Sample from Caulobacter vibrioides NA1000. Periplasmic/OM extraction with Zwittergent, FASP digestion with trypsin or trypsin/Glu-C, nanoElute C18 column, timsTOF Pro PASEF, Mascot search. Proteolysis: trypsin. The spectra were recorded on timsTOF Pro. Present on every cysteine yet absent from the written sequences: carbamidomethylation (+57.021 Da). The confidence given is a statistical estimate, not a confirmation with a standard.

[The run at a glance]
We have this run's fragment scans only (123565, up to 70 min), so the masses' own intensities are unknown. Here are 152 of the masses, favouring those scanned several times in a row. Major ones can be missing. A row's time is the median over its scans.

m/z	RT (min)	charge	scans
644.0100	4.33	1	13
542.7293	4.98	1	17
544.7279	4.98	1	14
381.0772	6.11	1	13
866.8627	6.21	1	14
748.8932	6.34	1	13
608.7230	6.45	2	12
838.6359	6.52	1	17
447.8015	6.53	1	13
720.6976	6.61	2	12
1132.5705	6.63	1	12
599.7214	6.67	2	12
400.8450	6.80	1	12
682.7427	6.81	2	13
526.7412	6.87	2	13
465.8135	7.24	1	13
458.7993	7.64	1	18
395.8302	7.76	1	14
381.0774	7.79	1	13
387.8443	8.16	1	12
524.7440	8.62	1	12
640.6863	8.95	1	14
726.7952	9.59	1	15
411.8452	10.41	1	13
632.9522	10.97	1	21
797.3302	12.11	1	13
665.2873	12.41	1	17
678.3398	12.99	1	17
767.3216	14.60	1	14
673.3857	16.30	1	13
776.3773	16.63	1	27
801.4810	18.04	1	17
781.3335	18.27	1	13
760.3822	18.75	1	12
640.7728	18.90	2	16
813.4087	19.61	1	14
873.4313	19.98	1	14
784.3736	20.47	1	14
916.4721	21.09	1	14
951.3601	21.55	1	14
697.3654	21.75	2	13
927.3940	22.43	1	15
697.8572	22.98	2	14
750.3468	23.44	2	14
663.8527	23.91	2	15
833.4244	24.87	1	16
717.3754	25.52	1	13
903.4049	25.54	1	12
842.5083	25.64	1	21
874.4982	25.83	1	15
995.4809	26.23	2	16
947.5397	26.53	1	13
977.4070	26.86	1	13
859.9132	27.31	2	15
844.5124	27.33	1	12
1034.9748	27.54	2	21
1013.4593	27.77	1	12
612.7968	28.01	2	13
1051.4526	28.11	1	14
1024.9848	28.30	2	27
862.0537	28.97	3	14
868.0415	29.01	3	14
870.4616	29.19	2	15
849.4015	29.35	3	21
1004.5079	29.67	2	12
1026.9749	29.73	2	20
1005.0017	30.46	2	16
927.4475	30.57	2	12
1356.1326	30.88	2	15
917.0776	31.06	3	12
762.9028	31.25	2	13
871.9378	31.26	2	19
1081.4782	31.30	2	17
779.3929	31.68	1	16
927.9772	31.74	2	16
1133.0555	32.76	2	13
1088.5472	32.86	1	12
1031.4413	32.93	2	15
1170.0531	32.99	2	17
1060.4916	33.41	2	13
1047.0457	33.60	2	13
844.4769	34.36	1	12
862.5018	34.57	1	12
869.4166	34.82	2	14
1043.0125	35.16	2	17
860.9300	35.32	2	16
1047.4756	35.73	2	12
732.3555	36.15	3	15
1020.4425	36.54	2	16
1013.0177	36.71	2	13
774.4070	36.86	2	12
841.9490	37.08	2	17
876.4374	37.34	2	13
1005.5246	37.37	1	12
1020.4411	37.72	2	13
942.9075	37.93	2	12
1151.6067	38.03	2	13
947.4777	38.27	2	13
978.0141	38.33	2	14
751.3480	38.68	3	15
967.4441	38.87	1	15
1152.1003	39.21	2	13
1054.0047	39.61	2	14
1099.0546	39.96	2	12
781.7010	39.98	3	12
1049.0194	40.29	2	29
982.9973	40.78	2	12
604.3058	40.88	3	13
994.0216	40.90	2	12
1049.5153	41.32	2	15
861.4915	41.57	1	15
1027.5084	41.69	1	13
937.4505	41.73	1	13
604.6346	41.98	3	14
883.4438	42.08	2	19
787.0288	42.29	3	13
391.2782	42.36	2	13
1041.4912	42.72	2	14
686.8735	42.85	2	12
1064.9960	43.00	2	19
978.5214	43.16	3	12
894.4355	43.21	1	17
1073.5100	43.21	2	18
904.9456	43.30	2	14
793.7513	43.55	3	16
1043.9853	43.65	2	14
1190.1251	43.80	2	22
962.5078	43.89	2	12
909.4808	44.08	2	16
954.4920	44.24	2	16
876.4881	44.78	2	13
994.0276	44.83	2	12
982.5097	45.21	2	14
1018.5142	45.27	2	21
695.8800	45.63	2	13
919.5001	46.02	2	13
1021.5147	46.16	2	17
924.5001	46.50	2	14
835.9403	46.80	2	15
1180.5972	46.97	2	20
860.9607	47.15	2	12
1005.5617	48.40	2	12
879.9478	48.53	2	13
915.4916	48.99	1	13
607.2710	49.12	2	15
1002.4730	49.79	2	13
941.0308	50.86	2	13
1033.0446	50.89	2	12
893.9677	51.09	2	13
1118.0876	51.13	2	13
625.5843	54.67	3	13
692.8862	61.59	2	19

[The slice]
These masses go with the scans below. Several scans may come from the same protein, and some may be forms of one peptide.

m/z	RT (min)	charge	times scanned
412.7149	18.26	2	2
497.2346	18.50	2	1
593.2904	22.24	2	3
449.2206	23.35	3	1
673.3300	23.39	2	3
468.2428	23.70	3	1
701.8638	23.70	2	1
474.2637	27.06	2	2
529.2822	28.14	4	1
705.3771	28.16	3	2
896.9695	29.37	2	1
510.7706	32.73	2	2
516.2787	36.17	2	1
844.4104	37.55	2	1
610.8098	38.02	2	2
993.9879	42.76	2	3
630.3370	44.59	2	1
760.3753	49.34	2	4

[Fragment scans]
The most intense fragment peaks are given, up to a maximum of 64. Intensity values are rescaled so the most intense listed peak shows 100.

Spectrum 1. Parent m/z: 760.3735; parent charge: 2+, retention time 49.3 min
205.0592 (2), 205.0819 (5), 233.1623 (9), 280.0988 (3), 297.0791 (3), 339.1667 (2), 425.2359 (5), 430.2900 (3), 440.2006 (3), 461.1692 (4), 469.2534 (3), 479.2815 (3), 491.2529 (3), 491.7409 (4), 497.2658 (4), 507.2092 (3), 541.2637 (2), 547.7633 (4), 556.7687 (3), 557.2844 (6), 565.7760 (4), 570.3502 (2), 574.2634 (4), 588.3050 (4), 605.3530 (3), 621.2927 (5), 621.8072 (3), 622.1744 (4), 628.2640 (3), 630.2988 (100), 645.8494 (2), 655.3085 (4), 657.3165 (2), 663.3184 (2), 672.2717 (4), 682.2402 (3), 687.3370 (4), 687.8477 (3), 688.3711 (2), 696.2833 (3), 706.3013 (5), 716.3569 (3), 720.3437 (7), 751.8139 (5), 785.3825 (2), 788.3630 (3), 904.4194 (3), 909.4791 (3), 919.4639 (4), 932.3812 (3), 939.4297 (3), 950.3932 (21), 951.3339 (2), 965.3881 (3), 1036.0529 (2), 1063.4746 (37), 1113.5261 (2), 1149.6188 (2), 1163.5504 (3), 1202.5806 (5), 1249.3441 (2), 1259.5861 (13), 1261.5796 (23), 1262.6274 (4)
Peak assignments:
507.21 y4
663.32 y5 +R
720.34 y6 +G
950.39 y8 +DD
1063.47 y9 +L
1259.59 y11 +PV
630.30 y11^2+
932.38 y8-H2O
621.29 y11-H2O^2+
233.16 a2
ID: FIPVLDDGRLDME
Estimated probability: 0.99

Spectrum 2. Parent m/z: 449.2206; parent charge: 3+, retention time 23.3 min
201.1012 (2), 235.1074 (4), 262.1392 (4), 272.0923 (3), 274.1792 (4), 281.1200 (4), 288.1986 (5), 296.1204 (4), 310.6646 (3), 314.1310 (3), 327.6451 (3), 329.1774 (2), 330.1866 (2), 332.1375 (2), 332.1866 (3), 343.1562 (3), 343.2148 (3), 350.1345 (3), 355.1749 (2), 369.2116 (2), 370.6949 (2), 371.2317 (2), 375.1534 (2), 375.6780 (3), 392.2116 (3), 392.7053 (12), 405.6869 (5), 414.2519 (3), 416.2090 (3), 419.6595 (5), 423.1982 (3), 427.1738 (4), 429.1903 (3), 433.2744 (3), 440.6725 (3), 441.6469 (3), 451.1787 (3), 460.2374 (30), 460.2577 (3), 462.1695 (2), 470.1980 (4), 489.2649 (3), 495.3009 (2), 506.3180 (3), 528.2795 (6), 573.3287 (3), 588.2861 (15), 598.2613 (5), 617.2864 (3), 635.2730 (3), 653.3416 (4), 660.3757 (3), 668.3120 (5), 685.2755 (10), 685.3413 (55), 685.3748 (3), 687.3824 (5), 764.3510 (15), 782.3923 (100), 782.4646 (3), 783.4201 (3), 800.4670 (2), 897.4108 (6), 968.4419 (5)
Peak assignments:
588.29 y4
685.34 y5 +P
782.39 y6 +P
897.41 y7 +D
968.44 y8 +A
668.31 y5-NH3
235.11 int YA
350.13 int YAD
451.18 int TYAD
ID: ITYADPPHRFE
Estimated probability: 0.98

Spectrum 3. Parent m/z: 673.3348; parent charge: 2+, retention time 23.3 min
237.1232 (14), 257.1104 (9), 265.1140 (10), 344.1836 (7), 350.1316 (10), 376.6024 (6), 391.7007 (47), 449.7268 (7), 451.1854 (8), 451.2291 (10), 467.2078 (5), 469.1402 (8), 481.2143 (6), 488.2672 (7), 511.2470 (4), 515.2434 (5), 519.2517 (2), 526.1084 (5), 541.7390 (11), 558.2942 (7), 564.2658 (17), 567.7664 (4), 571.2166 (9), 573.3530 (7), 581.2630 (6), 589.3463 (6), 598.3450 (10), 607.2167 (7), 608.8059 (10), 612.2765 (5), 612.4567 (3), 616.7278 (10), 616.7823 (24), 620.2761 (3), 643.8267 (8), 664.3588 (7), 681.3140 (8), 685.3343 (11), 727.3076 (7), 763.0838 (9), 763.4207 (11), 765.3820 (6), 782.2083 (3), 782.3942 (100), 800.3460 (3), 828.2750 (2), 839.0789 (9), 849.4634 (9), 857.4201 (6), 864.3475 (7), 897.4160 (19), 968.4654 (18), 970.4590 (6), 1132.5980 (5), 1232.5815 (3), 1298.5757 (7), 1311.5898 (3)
The same neutral mass as scan 2, in a different charge state and at about the same time. Recurring here: scan 2's y5, y6 and y7.
Peak assignments:
451.23 y3 +RFE
685.33 y5 +PH
782.39 y6 +P
391.70 y6^2+
897.42 y7 +D
968.47 y8 +A
1232.58 y10 +TY
616.78 y10^2+
564.27 b5
765.38 y6-NH3
350.13 int YAD
451.19 int TYAD
ID: ITYADPPHRFE
Estimated probability: 0.90

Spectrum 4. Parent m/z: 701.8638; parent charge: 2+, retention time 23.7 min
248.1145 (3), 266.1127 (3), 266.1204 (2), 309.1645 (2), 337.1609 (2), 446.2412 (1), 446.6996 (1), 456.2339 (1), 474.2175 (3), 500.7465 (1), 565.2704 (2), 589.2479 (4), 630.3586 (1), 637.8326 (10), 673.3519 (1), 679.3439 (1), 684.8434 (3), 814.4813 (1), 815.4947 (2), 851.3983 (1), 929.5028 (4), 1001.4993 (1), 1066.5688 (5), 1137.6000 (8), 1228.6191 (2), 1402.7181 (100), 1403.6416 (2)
Peak assignments:
630.36 y5
814.48 y7 +IA
929.50 y8 +D
1066.57 y9 +H
1137.60 y10 +A
637.83 y11^2+ +H
673.35 y12^2+ +A
266.12 b3 +GAH
337.16 b4 +A
474.22 b5 +H
589.25 b6 +D
500.75 b10^2+
1228.62 b12 +LD
248.11 b3-H2O
309.16 a4
1402.72 prec
ID: GAHAHDIAQVLDR
Estimated probability: 0.99

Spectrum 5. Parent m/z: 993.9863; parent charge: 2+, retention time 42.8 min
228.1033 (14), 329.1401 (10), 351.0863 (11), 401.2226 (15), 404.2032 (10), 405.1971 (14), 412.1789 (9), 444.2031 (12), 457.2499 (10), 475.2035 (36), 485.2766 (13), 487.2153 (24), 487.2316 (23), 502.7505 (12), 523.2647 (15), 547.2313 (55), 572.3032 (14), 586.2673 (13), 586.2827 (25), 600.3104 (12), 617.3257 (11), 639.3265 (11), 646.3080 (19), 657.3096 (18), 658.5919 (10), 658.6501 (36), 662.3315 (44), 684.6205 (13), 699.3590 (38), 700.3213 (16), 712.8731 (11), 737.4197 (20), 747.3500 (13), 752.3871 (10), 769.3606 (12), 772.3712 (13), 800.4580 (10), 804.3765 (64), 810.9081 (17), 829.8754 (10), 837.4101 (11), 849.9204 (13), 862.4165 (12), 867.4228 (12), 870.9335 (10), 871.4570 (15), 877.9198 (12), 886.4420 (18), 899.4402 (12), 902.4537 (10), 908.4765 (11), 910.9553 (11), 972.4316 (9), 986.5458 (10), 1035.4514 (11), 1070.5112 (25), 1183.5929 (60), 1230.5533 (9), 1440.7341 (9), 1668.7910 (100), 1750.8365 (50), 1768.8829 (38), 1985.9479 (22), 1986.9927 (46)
Peak assignments:
547.23 y5
646.31 y6 +V
747.35 y7 +T
804.38 y8 +G
401.22 b4
639.33 b6 +TH
1070.51 b10
1183.59 b11 +L
1440.73 b14 +GTV
1768.88 b17 +NDV
899.44 y9-H2O
1668.79 y16-NH3
662.33 b13-H2O^2+
1750.84 b17-H2O
ID: MVAVTHMSNVLGTVNDVAE
Estimated probability: 0.85

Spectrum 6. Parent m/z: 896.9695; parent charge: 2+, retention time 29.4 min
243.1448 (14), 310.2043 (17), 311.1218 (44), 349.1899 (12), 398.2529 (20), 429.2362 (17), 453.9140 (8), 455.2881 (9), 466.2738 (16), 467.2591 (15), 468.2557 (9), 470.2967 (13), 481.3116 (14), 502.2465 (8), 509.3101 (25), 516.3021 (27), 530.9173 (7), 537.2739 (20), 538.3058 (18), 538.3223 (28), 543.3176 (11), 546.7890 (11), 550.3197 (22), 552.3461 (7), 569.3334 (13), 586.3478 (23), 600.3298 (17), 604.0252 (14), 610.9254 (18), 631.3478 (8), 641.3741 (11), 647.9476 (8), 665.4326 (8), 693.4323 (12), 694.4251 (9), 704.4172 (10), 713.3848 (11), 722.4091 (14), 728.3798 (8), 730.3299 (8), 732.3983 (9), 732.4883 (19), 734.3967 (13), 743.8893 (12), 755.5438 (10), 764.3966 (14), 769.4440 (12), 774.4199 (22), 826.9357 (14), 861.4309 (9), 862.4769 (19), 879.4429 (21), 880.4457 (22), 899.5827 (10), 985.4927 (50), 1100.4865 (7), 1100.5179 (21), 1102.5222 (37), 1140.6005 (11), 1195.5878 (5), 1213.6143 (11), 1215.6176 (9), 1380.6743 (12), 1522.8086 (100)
Peak assignments:
985.49 y9
1100.52 y10 +D
1213.61 y11 +L
713.38 y13^2+ +VL
1522.81 y14 +P
467.26 b6
693.43 b8 +LL
466.27 y4-H2O
1195.59 y11-H2O
764.40 b16-H2O^2+
665.43 a8
538.32 int PVLLD
ID: AAGAPVLLDGCQGVVHTK
Estimated probability: 0.90

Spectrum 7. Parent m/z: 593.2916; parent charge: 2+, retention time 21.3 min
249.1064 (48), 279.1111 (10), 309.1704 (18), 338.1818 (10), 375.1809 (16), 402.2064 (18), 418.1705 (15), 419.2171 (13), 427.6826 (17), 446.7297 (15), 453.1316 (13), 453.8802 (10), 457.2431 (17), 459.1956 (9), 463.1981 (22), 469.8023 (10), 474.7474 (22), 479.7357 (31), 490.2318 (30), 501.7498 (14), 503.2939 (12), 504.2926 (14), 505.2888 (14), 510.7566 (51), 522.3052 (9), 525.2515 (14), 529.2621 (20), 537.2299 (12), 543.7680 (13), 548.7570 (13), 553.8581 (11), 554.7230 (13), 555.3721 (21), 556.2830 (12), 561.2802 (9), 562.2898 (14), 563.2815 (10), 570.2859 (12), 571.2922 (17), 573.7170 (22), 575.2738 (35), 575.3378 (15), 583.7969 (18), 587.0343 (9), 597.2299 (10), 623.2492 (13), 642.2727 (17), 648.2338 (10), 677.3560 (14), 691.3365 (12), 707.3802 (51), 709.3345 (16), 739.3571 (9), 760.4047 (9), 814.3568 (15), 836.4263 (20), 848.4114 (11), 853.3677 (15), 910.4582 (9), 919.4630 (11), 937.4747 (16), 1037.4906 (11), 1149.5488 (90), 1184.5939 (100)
Peak assignments:
249.11 y2 +TE
522.31 b5
707.38 b7 +AN
836.43 b8 +E
937.47 b9 +T
504.29 b5-H2O
575.34 b6-H2O
919.46 b9-H2O
510.76 b10-H2O^2+
ID: GLHTLANETTE
Estimated probability: 0.70

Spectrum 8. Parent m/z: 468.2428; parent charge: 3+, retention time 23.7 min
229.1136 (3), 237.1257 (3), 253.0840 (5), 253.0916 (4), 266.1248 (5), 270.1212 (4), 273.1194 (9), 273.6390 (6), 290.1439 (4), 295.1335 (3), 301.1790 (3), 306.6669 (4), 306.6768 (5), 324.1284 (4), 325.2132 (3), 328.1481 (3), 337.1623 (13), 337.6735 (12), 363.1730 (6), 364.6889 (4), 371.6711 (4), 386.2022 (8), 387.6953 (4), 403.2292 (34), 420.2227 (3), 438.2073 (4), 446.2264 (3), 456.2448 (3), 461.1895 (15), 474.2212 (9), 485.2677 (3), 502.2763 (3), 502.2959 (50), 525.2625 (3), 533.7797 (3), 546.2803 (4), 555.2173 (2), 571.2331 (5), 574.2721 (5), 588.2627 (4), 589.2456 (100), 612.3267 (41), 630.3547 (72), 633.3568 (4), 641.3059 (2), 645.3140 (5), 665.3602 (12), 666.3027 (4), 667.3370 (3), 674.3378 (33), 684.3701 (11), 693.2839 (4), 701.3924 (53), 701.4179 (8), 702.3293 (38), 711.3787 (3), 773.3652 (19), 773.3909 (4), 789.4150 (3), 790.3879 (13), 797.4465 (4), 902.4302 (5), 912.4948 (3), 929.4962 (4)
The same neutral mass as scan 4, in a different charge state and at about the same time. Recurring here: that scan's b3, b4, b5, b6, y5 and y8.
Peak assignments:
290.14 y2 +DR
403.23 y3 +L
502.30 y4 +V
630.35 y5 +Q
701.39 y6 +A
929.50 y8 +DI
533.78 y9^2+ +H
266.12 b3 +GAH
337.16 b4 +A
474.22 b5 +H
589.25 b6 +D
702.33 b7 +I
773.37 b8 +A
273.12 y2-NH3
386.20 y3-NH3
485.27 y4-NH3
306.68 y5-H2O^2+
684.37 y6-NH3
797.45 y7-NH3
456.24 y8-H2O^2+
571.23 b6-H2O
446.23 a5
674.34 a7
253.09 int HD
324.13 int AHD
461.19 int HAHD
ID: GAHAHDIAQVLDR
Estimated probability: 0.99

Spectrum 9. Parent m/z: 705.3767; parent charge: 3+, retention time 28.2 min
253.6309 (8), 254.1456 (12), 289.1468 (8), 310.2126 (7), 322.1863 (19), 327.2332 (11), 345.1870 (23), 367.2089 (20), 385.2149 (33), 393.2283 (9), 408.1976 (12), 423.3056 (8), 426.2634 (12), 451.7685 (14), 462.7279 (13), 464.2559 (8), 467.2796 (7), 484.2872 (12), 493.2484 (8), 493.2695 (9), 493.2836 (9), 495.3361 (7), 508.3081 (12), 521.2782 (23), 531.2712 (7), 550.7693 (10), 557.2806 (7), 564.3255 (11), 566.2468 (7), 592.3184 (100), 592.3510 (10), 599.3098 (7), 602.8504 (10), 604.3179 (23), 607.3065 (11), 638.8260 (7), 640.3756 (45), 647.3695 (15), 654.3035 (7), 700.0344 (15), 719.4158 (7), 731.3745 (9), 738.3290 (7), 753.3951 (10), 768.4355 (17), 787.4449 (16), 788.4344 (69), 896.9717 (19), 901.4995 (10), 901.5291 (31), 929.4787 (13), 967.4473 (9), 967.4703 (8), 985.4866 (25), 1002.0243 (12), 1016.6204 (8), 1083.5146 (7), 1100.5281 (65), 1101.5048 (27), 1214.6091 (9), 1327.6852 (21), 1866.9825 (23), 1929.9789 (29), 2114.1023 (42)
Relative to scan 6, this peptide measures about 321.18 Da heavier. Shared peaks include that scan's y9 and y10. Shifted by that mass: scan 6's b6 to 788.43 (b9 here).
Peak assignments:
385.21 y3 +HTK
484.29 y4 +V
640.38 y6 +GV
768.44 y7 +Q
985.49 y9 +GC
493.25 y9^2+
1100.53 y10 +D
550.77 y10^2+
607.31 y11^2+ +L
896.97 y18^2+
1929.98 y19 +H
322.19 b3 +LAH
393.23 b4 +A
464.26 b5 +A
521.28 b6 +G
592.32 b7 +A
345.19 b8^2+ +P
788.43 b9 +V
901.53 b10 +L
1866.98 b19
367.21 y3-H2O
967.47 y9-H2O
753.40 y14-NH3^2+
493.28 a6
564.33 a7
2114.10 prec
310.21 int PVL
ID: LAHAAGAPVLLDGCQGVVHTK
Estimated probability: 0.99

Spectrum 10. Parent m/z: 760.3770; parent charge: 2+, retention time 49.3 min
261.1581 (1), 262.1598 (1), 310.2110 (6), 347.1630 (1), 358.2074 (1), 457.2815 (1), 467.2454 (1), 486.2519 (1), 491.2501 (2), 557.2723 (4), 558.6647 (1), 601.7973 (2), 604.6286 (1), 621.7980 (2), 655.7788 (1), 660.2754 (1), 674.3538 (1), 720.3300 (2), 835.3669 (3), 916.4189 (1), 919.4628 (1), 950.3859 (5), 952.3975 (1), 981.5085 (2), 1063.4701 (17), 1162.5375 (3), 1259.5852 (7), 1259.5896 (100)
Same precursor as scan 1 and at about the same time. Shared peaks include scan 1's y6, y8, y9 and y11.
Peak assignments:
720.33 y6
835.37 y7 +D
950.39 y8 +D
1063.47 y9 +L
1162.54 y10 +V
1259.59 y11 +P
261.16 b2 +FI
358.21 b3 +P
457.28 b4 +V
621.80 y11-NH3^2+
310.21 int IPV
ID: FIPVLDDGRLDME
Estimated probability: 0.99

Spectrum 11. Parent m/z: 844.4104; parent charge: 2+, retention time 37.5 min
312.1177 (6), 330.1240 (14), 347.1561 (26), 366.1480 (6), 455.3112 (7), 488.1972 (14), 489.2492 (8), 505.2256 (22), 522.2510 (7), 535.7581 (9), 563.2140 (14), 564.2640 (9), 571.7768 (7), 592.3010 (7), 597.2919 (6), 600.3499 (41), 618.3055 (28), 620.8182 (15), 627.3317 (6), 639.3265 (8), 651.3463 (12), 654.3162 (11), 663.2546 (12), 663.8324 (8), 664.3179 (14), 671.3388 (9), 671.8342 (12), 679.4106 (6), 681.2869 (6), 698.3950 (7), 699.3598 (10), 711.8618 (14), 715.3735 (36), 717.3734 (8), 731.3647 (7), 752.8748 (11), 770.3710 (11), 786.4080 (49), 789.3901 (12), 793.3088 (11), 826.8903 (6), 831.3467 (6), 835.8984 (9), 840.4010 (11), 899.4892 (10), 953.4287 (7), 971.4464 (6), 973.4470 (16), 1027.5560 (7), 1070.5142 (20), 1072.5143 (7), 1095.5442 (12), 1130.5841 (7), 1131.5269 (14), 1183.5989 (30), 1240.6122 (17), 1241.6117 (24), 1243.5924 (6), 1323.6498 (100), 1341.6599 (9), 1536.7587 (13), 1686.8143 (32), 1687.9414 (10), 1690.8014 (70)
Relative to scan 5, the neutral mass is about 299.15 Da lighter. Recurring here: scan 5's b6, b10 and b11. Shifted by that mass: that scan's y6 to 347.16 (y3 here), y8 to 505.23 (y5 here).
Peak assignments:
347.16 y3 +VND
505.23 y5 +GT
618.31 y6 +L
717.37 y7 +V
639.33 b6
770.37 b7 +M
971.45 b9 +SN
1070.51 b10 +V
535.76 b10^2+
1183.60 b11 +L
592.30 b11^2+
1240.61 b12 +G
620.82 b12^2+
1341.66 b13 +T
671.34 b13^2+
330.12 y3-NH3
488.20 y5-NH3
699.36 y7-H2O
953.43 b9-H2O
1323.65 b13-H2O
711.86 b14-H2O^2+
1536.76 b15-H2O
835.90 prec-NH3^2+
671.83 b13^2+ M+1
1241.61 b12 M+1
ID: MVAVTHMSNVLGTVND
Estimated probability: 0.90

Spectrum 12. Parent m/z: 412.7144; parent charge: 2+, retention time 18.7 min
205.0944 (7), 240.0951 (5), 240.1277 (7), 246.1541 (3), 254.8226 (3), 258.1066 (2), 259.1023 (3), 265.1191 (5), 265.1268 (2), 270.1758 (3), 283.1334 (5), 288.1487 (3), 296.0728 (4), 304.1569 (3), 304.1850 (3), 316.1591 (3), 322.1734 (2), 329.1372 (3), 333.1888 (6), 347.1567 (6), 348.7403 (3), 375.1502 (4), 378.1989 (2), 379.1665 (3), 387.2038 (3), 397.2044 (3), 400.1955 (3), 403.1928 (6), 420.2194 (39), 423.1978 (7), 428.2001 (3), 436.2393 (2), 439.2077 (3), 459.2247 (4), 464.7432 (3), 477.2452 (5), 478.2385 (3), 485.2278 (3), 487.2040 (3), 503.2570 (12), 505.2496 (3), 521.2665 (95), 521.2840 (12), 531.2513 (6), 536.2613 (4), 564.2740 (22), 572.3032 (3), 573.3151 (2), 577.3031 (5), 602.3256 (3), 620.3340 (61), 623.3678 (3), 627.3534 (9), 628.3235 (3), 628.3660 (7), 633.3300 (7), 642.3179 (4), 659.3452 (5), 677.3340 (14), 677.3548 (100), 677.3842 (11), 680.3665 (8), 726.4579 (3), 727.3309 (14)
Peak assignments:
246.15 y2 +AR
333.19 y3 +S
420.22 y4 +S
521.27 y5 +T
620.33 y6 +V
677.35 y7 +G
205.09 b2 +FG
316.16 y3-NH3
403.19 y4-NH3
503.26 y5-H2O
602.33 y6-H2O
659.35 y7-H2O
387.20 b4-H2O
347.16 int TSSA
ID: FGVTSSAR
Estimated probability: 0.99

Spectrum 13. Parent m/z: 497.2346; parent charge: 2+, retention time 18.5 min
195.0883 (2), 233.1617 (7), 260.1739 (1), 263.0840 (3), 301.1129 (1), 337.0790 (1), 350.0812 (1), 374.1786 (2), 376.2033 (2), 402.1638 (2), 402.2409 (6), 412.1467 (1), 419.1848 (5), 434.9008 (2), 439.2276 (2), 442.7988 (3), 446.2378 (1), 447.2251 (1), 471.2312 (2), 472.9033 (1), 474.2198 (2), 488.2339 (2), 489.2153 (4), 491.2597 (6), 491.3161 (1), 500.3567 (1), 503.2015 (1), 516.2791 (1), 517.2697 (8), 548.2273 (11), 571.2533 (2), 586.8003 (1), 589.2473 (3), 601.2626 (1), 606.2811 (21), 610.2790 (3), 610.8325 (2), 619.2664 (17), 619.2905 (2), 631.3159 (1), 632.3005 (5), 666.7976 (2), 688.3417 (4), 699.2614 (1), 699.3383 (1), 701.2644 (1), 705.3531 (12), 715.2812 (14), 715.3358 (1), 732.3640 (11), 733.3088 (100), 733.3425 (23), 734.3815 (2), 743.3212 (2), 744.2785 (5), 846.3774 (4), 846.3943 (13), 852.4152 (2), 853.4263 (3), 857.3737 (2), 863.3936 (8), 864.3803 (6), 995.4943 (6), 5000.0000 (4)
Peak assignments:
263.08 y2 +DE
419.18 y3 +R
548.23 y4 +E
619.27 y5 +A
733.31 y6 +N
446.24 b4
846.39 b7 +ERD
402.16 y3-NH3
601.26 y5-H2O
233.16 a2
488.23 prec-H2O^2+
471.23 int NAER
ID: FINAERDE
Estimated probability: 0.99

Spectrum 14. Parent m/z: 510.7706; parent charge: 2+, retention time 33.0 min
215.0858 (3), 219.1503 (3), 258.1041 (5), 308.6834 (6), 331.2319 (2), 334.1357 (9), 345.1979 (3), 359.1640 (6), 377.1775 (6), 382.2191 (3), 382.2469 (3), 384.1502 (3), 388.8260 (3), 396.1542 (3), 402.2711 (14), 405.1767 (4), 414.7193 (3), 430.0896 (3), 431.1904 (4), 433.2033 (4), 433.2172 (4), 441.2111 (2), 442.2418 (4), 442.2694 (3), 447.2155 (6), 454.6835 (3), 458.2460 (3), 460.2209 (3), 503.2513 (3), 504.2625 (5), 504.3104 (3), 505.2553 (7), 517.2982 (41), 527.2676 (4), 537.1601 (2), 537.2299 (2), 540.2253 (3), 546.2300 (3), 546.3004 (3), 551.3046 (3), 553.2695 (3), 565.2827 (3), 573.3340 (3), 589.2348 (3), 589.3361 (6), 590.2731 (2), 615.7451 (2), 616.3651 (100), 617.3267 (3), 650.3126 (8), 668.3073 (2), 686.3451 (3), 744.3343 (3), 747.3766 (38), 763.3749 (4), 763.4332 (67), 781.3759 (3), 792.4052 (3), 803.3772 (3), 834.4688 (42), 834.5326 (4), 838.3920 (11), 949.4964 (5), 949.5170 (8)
Peak assignments:
331.23 y3 +LAK
402.27 y4 +A
517.30 y5 +D
616.37 y6 +V
308.68 y6^2+
763.43 y7 +F
382.22 y7^2+
834.47 y8 +A
949.50 y9 +D
258.10 b3 +ADA
405.18 b4 +F
ID: ADAFVDALAK
Estimated probability: 0.99

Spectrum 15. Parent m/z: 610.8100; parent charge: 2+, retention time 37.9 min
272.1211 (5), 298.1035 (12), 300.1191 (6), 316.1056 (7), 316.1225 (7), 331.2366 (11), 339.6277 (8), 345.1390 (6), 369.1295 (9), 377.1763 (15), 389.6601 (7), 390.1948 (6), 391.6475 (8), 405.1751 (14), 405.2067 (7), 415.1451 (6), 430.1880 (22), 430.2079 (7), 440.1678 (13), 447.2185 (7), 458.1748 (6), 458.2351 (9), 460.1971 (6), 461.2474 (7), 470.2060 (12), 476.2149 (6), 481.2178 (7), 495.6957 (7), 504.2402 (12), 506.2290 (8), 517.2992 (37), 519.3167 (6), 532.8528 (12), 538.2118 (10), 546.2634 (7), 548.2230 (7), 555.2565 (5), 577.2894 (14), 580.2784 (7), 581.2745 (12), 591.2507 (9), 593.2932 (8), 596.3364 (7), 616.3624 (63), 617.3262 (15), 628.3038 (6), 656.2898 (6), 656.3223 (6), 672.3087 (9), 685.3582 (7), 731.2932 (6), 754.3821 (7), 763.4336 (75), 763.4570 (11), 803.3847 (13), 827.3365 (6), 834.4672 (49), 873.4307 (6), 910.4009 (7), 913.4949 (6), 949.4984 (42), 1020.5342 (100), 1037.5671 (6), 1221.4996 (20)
Compared with scan 14, the neutral mass is about 200.08 Da heavier. Shared peaks include scan 14's y3, y5, y6, y7, y8 and y9.
Peak assignments:
331.24 y3 +LAK
517.30 y5 +DA
616.36 y6 +V
763.43 y7 +F
834.47 y8 +A
949.50 y9 +D
1020.53 y10 +A
272.12 b3 +AEA
405.18 int ADAF
ID: AEADAFVDALAK
Estimated probability: 0.99

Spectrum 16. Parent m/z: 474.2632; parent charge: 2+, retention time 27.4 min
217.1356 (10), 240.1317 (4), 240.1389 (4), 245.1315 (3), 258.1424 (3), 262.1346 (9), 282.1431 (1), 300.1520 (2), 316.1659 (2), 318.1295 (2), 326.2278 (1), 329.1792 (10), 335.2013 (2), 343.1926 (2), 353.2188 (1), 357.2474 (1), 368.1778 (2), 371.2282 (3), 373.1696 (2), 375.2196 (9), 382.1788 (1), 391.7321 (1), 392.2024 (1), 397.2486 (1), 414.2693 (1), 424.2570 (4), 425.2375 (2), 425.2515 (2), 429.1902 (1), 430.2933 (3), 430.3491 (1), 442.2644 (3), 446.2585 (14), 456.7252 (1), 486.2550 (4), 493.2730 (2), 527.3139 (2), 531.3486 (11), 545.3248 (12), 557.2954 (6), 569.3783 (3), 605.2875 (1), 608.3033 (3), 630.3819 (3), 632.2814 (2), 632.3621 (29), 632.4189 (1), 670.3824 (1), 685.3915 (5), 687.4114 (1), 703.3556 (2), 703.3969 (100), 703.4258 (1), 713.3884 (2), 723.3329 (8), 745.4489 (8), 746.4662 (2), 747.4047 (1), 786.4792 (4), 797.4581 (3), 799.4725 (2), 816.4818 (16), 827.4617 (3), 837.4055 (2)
Peak assignments:
262.13 y2 +DK
375.22 y3 +L
446.26 y4 +A
545.32 y5 +V
632.36 y6 +S
703.40 y7 +A
816.48 y8 +I
245.13 b2 +MI
316.17 b3 +A
527.31 y5-H2O
685.39 y7-H2O
343.19 y7-H2O^2+
217.14 a2
240.13 int ASV-H2O
258.14 int ASV
300.15 int ALD
329.18 int ASVA
371.23 int IASV
ID: MIASVALDK
Estimated probability: 0.99

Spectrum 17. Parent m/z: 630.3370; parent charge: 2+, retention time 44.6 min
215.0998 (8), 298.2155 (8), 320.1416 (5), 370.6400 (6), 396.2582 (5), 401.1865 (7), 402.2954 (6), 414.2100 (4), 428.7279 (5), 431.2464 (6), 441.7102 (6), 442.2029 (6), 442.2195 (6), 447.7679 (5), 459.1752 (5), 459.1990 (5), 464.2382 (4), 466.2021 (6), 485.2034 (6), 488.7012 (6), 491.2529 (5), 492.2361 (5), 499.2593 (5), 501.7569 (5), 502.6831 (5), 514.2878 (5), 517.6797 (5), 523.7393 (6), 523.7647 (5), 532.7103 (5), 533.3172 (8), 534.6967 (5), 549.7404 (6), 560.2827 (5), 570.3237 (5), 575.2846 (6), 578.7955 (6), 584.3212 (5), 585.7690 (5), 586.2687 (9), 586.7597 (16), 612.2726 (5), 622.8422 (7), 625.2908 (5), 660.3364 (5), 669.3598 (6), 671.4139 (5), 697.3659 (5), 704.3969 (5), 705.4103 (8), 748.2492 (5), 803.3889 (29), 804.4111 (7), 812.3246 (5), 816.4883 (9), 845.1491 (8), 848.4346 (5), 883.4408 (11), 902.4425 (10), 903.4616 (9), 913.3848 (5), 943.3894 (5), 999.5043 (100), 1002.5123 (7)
Compared with scan 10, the neutral mass is about 260.08 Da lighter. Shifted by that mass: that scan's y7 to 575.28 (y5 here), y9 to 803.39 (y7 here), y10 to 902.44 (y8 here), y11 to 999.50 (y9 here).
Peak assignments:
575.28 y5
803.39 y7 +LD
902.44 y8 +V
999.50 y9 +P
491.25 y9-H2O^2+
ID: FIPVLDDGRLD
Estimated probability: 0.60

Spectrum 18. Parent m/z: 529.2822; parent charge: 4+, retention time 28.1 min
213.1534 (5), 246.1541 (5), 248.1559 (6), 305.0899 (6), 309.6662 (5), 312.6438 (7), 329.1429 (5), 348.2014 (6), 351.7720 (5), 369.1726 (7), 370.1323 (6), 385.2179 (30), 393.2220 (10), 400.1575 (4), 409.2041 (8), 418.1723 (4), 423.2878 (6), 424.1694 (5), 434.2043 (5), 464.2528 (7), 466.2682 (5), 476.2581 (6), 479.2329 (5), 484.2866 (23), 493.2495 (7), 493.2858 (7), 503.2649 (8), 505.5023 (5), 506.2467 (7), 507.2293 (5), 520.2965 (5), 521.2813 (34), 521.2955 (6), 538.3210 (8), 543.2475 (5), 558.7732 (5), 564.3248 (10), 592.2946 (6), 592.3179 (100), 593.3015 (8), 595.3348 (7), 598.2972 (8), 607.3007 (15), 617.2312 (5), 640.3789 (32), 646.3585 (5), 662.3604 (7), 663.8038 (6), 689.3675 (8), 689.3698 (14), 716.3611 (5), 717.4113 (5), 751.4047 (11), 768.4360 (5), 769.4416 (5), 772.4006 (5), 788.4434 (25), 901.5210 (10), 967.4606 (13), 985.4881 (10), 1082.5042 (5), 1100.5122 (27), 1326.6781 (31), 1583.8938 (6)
The same neutral mass as scan 9, in a different charge state and at about the same time. Recurring here: that scan's y3, y4, y6, y7, y9, y9^2+, y10 and y11^2+.
Peak assignments:
385.22 y3 +HTK
484.29 y4 +V
640.38 y6 +GV
768.44 y7 +Q
985.49 y9 +GC
493.25 y9^2+
1100.51 y10 +D
607.30 y11^2+ +L
1326.68 y12 +L
393.22 b4
521.28 b6 +AG
592.32 b7 +A
689.37 b8 +P
788.44 b9 +V
901.52 b10 +L
751.40 y7-NH3
1082.50 y10-H2O
598.30 y11-H2O^2+
493.29 a6
564.32 a7
538.32 int PVLLD
ID: LAHAAGAPVLLDGCQGVVHTK
Estimated probability: 0.99

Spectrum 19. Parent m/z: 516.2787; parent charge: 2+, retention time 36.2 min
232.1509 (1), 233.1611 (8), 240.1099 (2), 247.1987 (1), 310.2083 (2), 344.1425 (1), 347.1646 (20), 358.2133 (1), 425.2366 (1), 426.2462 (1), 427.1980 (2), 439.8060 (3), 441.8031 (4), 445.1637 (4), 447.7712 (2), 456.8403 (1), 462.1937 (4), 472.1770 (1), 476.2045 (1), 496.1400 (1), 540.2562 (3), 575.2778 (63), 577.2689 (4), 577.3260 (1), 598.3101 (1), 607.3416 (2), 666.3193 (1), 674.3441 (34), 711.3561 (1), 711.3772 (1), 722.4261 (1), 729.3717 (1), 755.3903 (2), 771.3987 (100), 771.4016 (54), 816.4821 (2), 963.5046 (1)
Relative to scan 1, this peptide measures about 488.19 Da lighter. Shifted by that mass: that scan's y8 to 462.19 (y4 here), y9 to 575.28 (y5 here), y11 to 771.40 (y7 here).
Peak assignments:
347.16 y3 +DGR
462.19 y4 +D
575.28 y5 +L
674.34 y6 +V
771.40 y7 +P
358.21 b3 +FIP
445.16 y4-NH3
233.16 a2
344.14 int LDD
425.24 int PVLD
ID: FIPVLDDGR
Estimated probability: 0.99

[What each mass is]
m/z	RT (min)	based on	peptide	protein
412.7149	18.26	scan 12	FGVTSSAR	Cysteine desulfurase (A0A0H3CAQ0)
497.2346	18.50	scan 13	FINAERDE	Cysteine desulfurase (A0A0H3CAQ0)
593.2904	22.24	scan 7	GLHTLANETTE (uncertain)	Cysteine desulfurase (A0A0H3CAQ0), if the peptide is right
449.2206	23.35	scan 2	ITYADPPHRFE	Cysteine desulfurase (A0A0H3CAQ0)
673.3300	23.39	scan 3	ITYADPPHRFE	Cysteine desulfurase (A0A0H3CAQ0)
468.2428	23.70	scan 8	GAHAHDIAQVLDR	Cysteine desulfurase (A0A0H3CAQ0)
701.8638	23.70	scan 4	GAHAHDIAQVLDR	Cysteine desulfurase (A0A0H3CAQ0)
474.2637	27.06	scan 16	MIASVALDK	Cysteine desulfurase (A0A0H3CAQ0)
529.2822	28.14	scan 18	LAHAAGAPVLLDGCQGVVHTK	Cysteine desulfurase (A0A0H3CAQ0)
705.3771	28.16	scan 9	LAHAAGAPVLLDGCQGVVHTK	Cysteine desulfurase (A0A0H3CAQ0)
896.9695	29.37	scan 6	AAGAPVLLDGCQGVVHTK	Cysteine desulfurase (A0A0H3CAQ0)
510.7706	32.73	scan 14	ADAFVDALAK	Cysteine desulfurase (A0A0H3CAQ0)
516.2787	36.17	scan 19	FIPVLDDGR	Cysteine desulfurase (A0A0H3CAQ0)
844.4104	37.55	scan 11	MVAVTHMSNVLGTVND	Cysteine desulfurase (A0A0H3CAQ0)
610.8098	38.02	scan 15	AEADAFVDALAK	Cysteine desulfurase (A0A0H3CAQ0)
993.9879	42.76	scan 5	MVAVTHMSNVLGTVNDVAE	Cysteine desulfurase (A0A0H3CAQ0)
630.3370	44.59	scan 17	FIPVLDDGRLD (uncertain)	Cysteine desulfurase (A0A0H3CAQ0), if the peptide is right
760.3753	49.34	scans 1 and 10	FIPVLDDGRLDME	Cysteine desulfurase (A0A0H3CAQ0)

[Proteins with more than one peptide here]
- Scans 1, 2, 3, 4, 5, 6, 8, 9, 10, 11, 12, 13, 14, 15, 16, 18 and 19: 13 peptides of Cysteine desulfurase (CCNA_01936, A0A0H3CAQ0). These scans cover residues 83-90, 145-157, 169-187, 191-211, 257-276, 343-355, 374-381 and 391-402 of its 408 residues. Scans 7 and 17 may belong here too.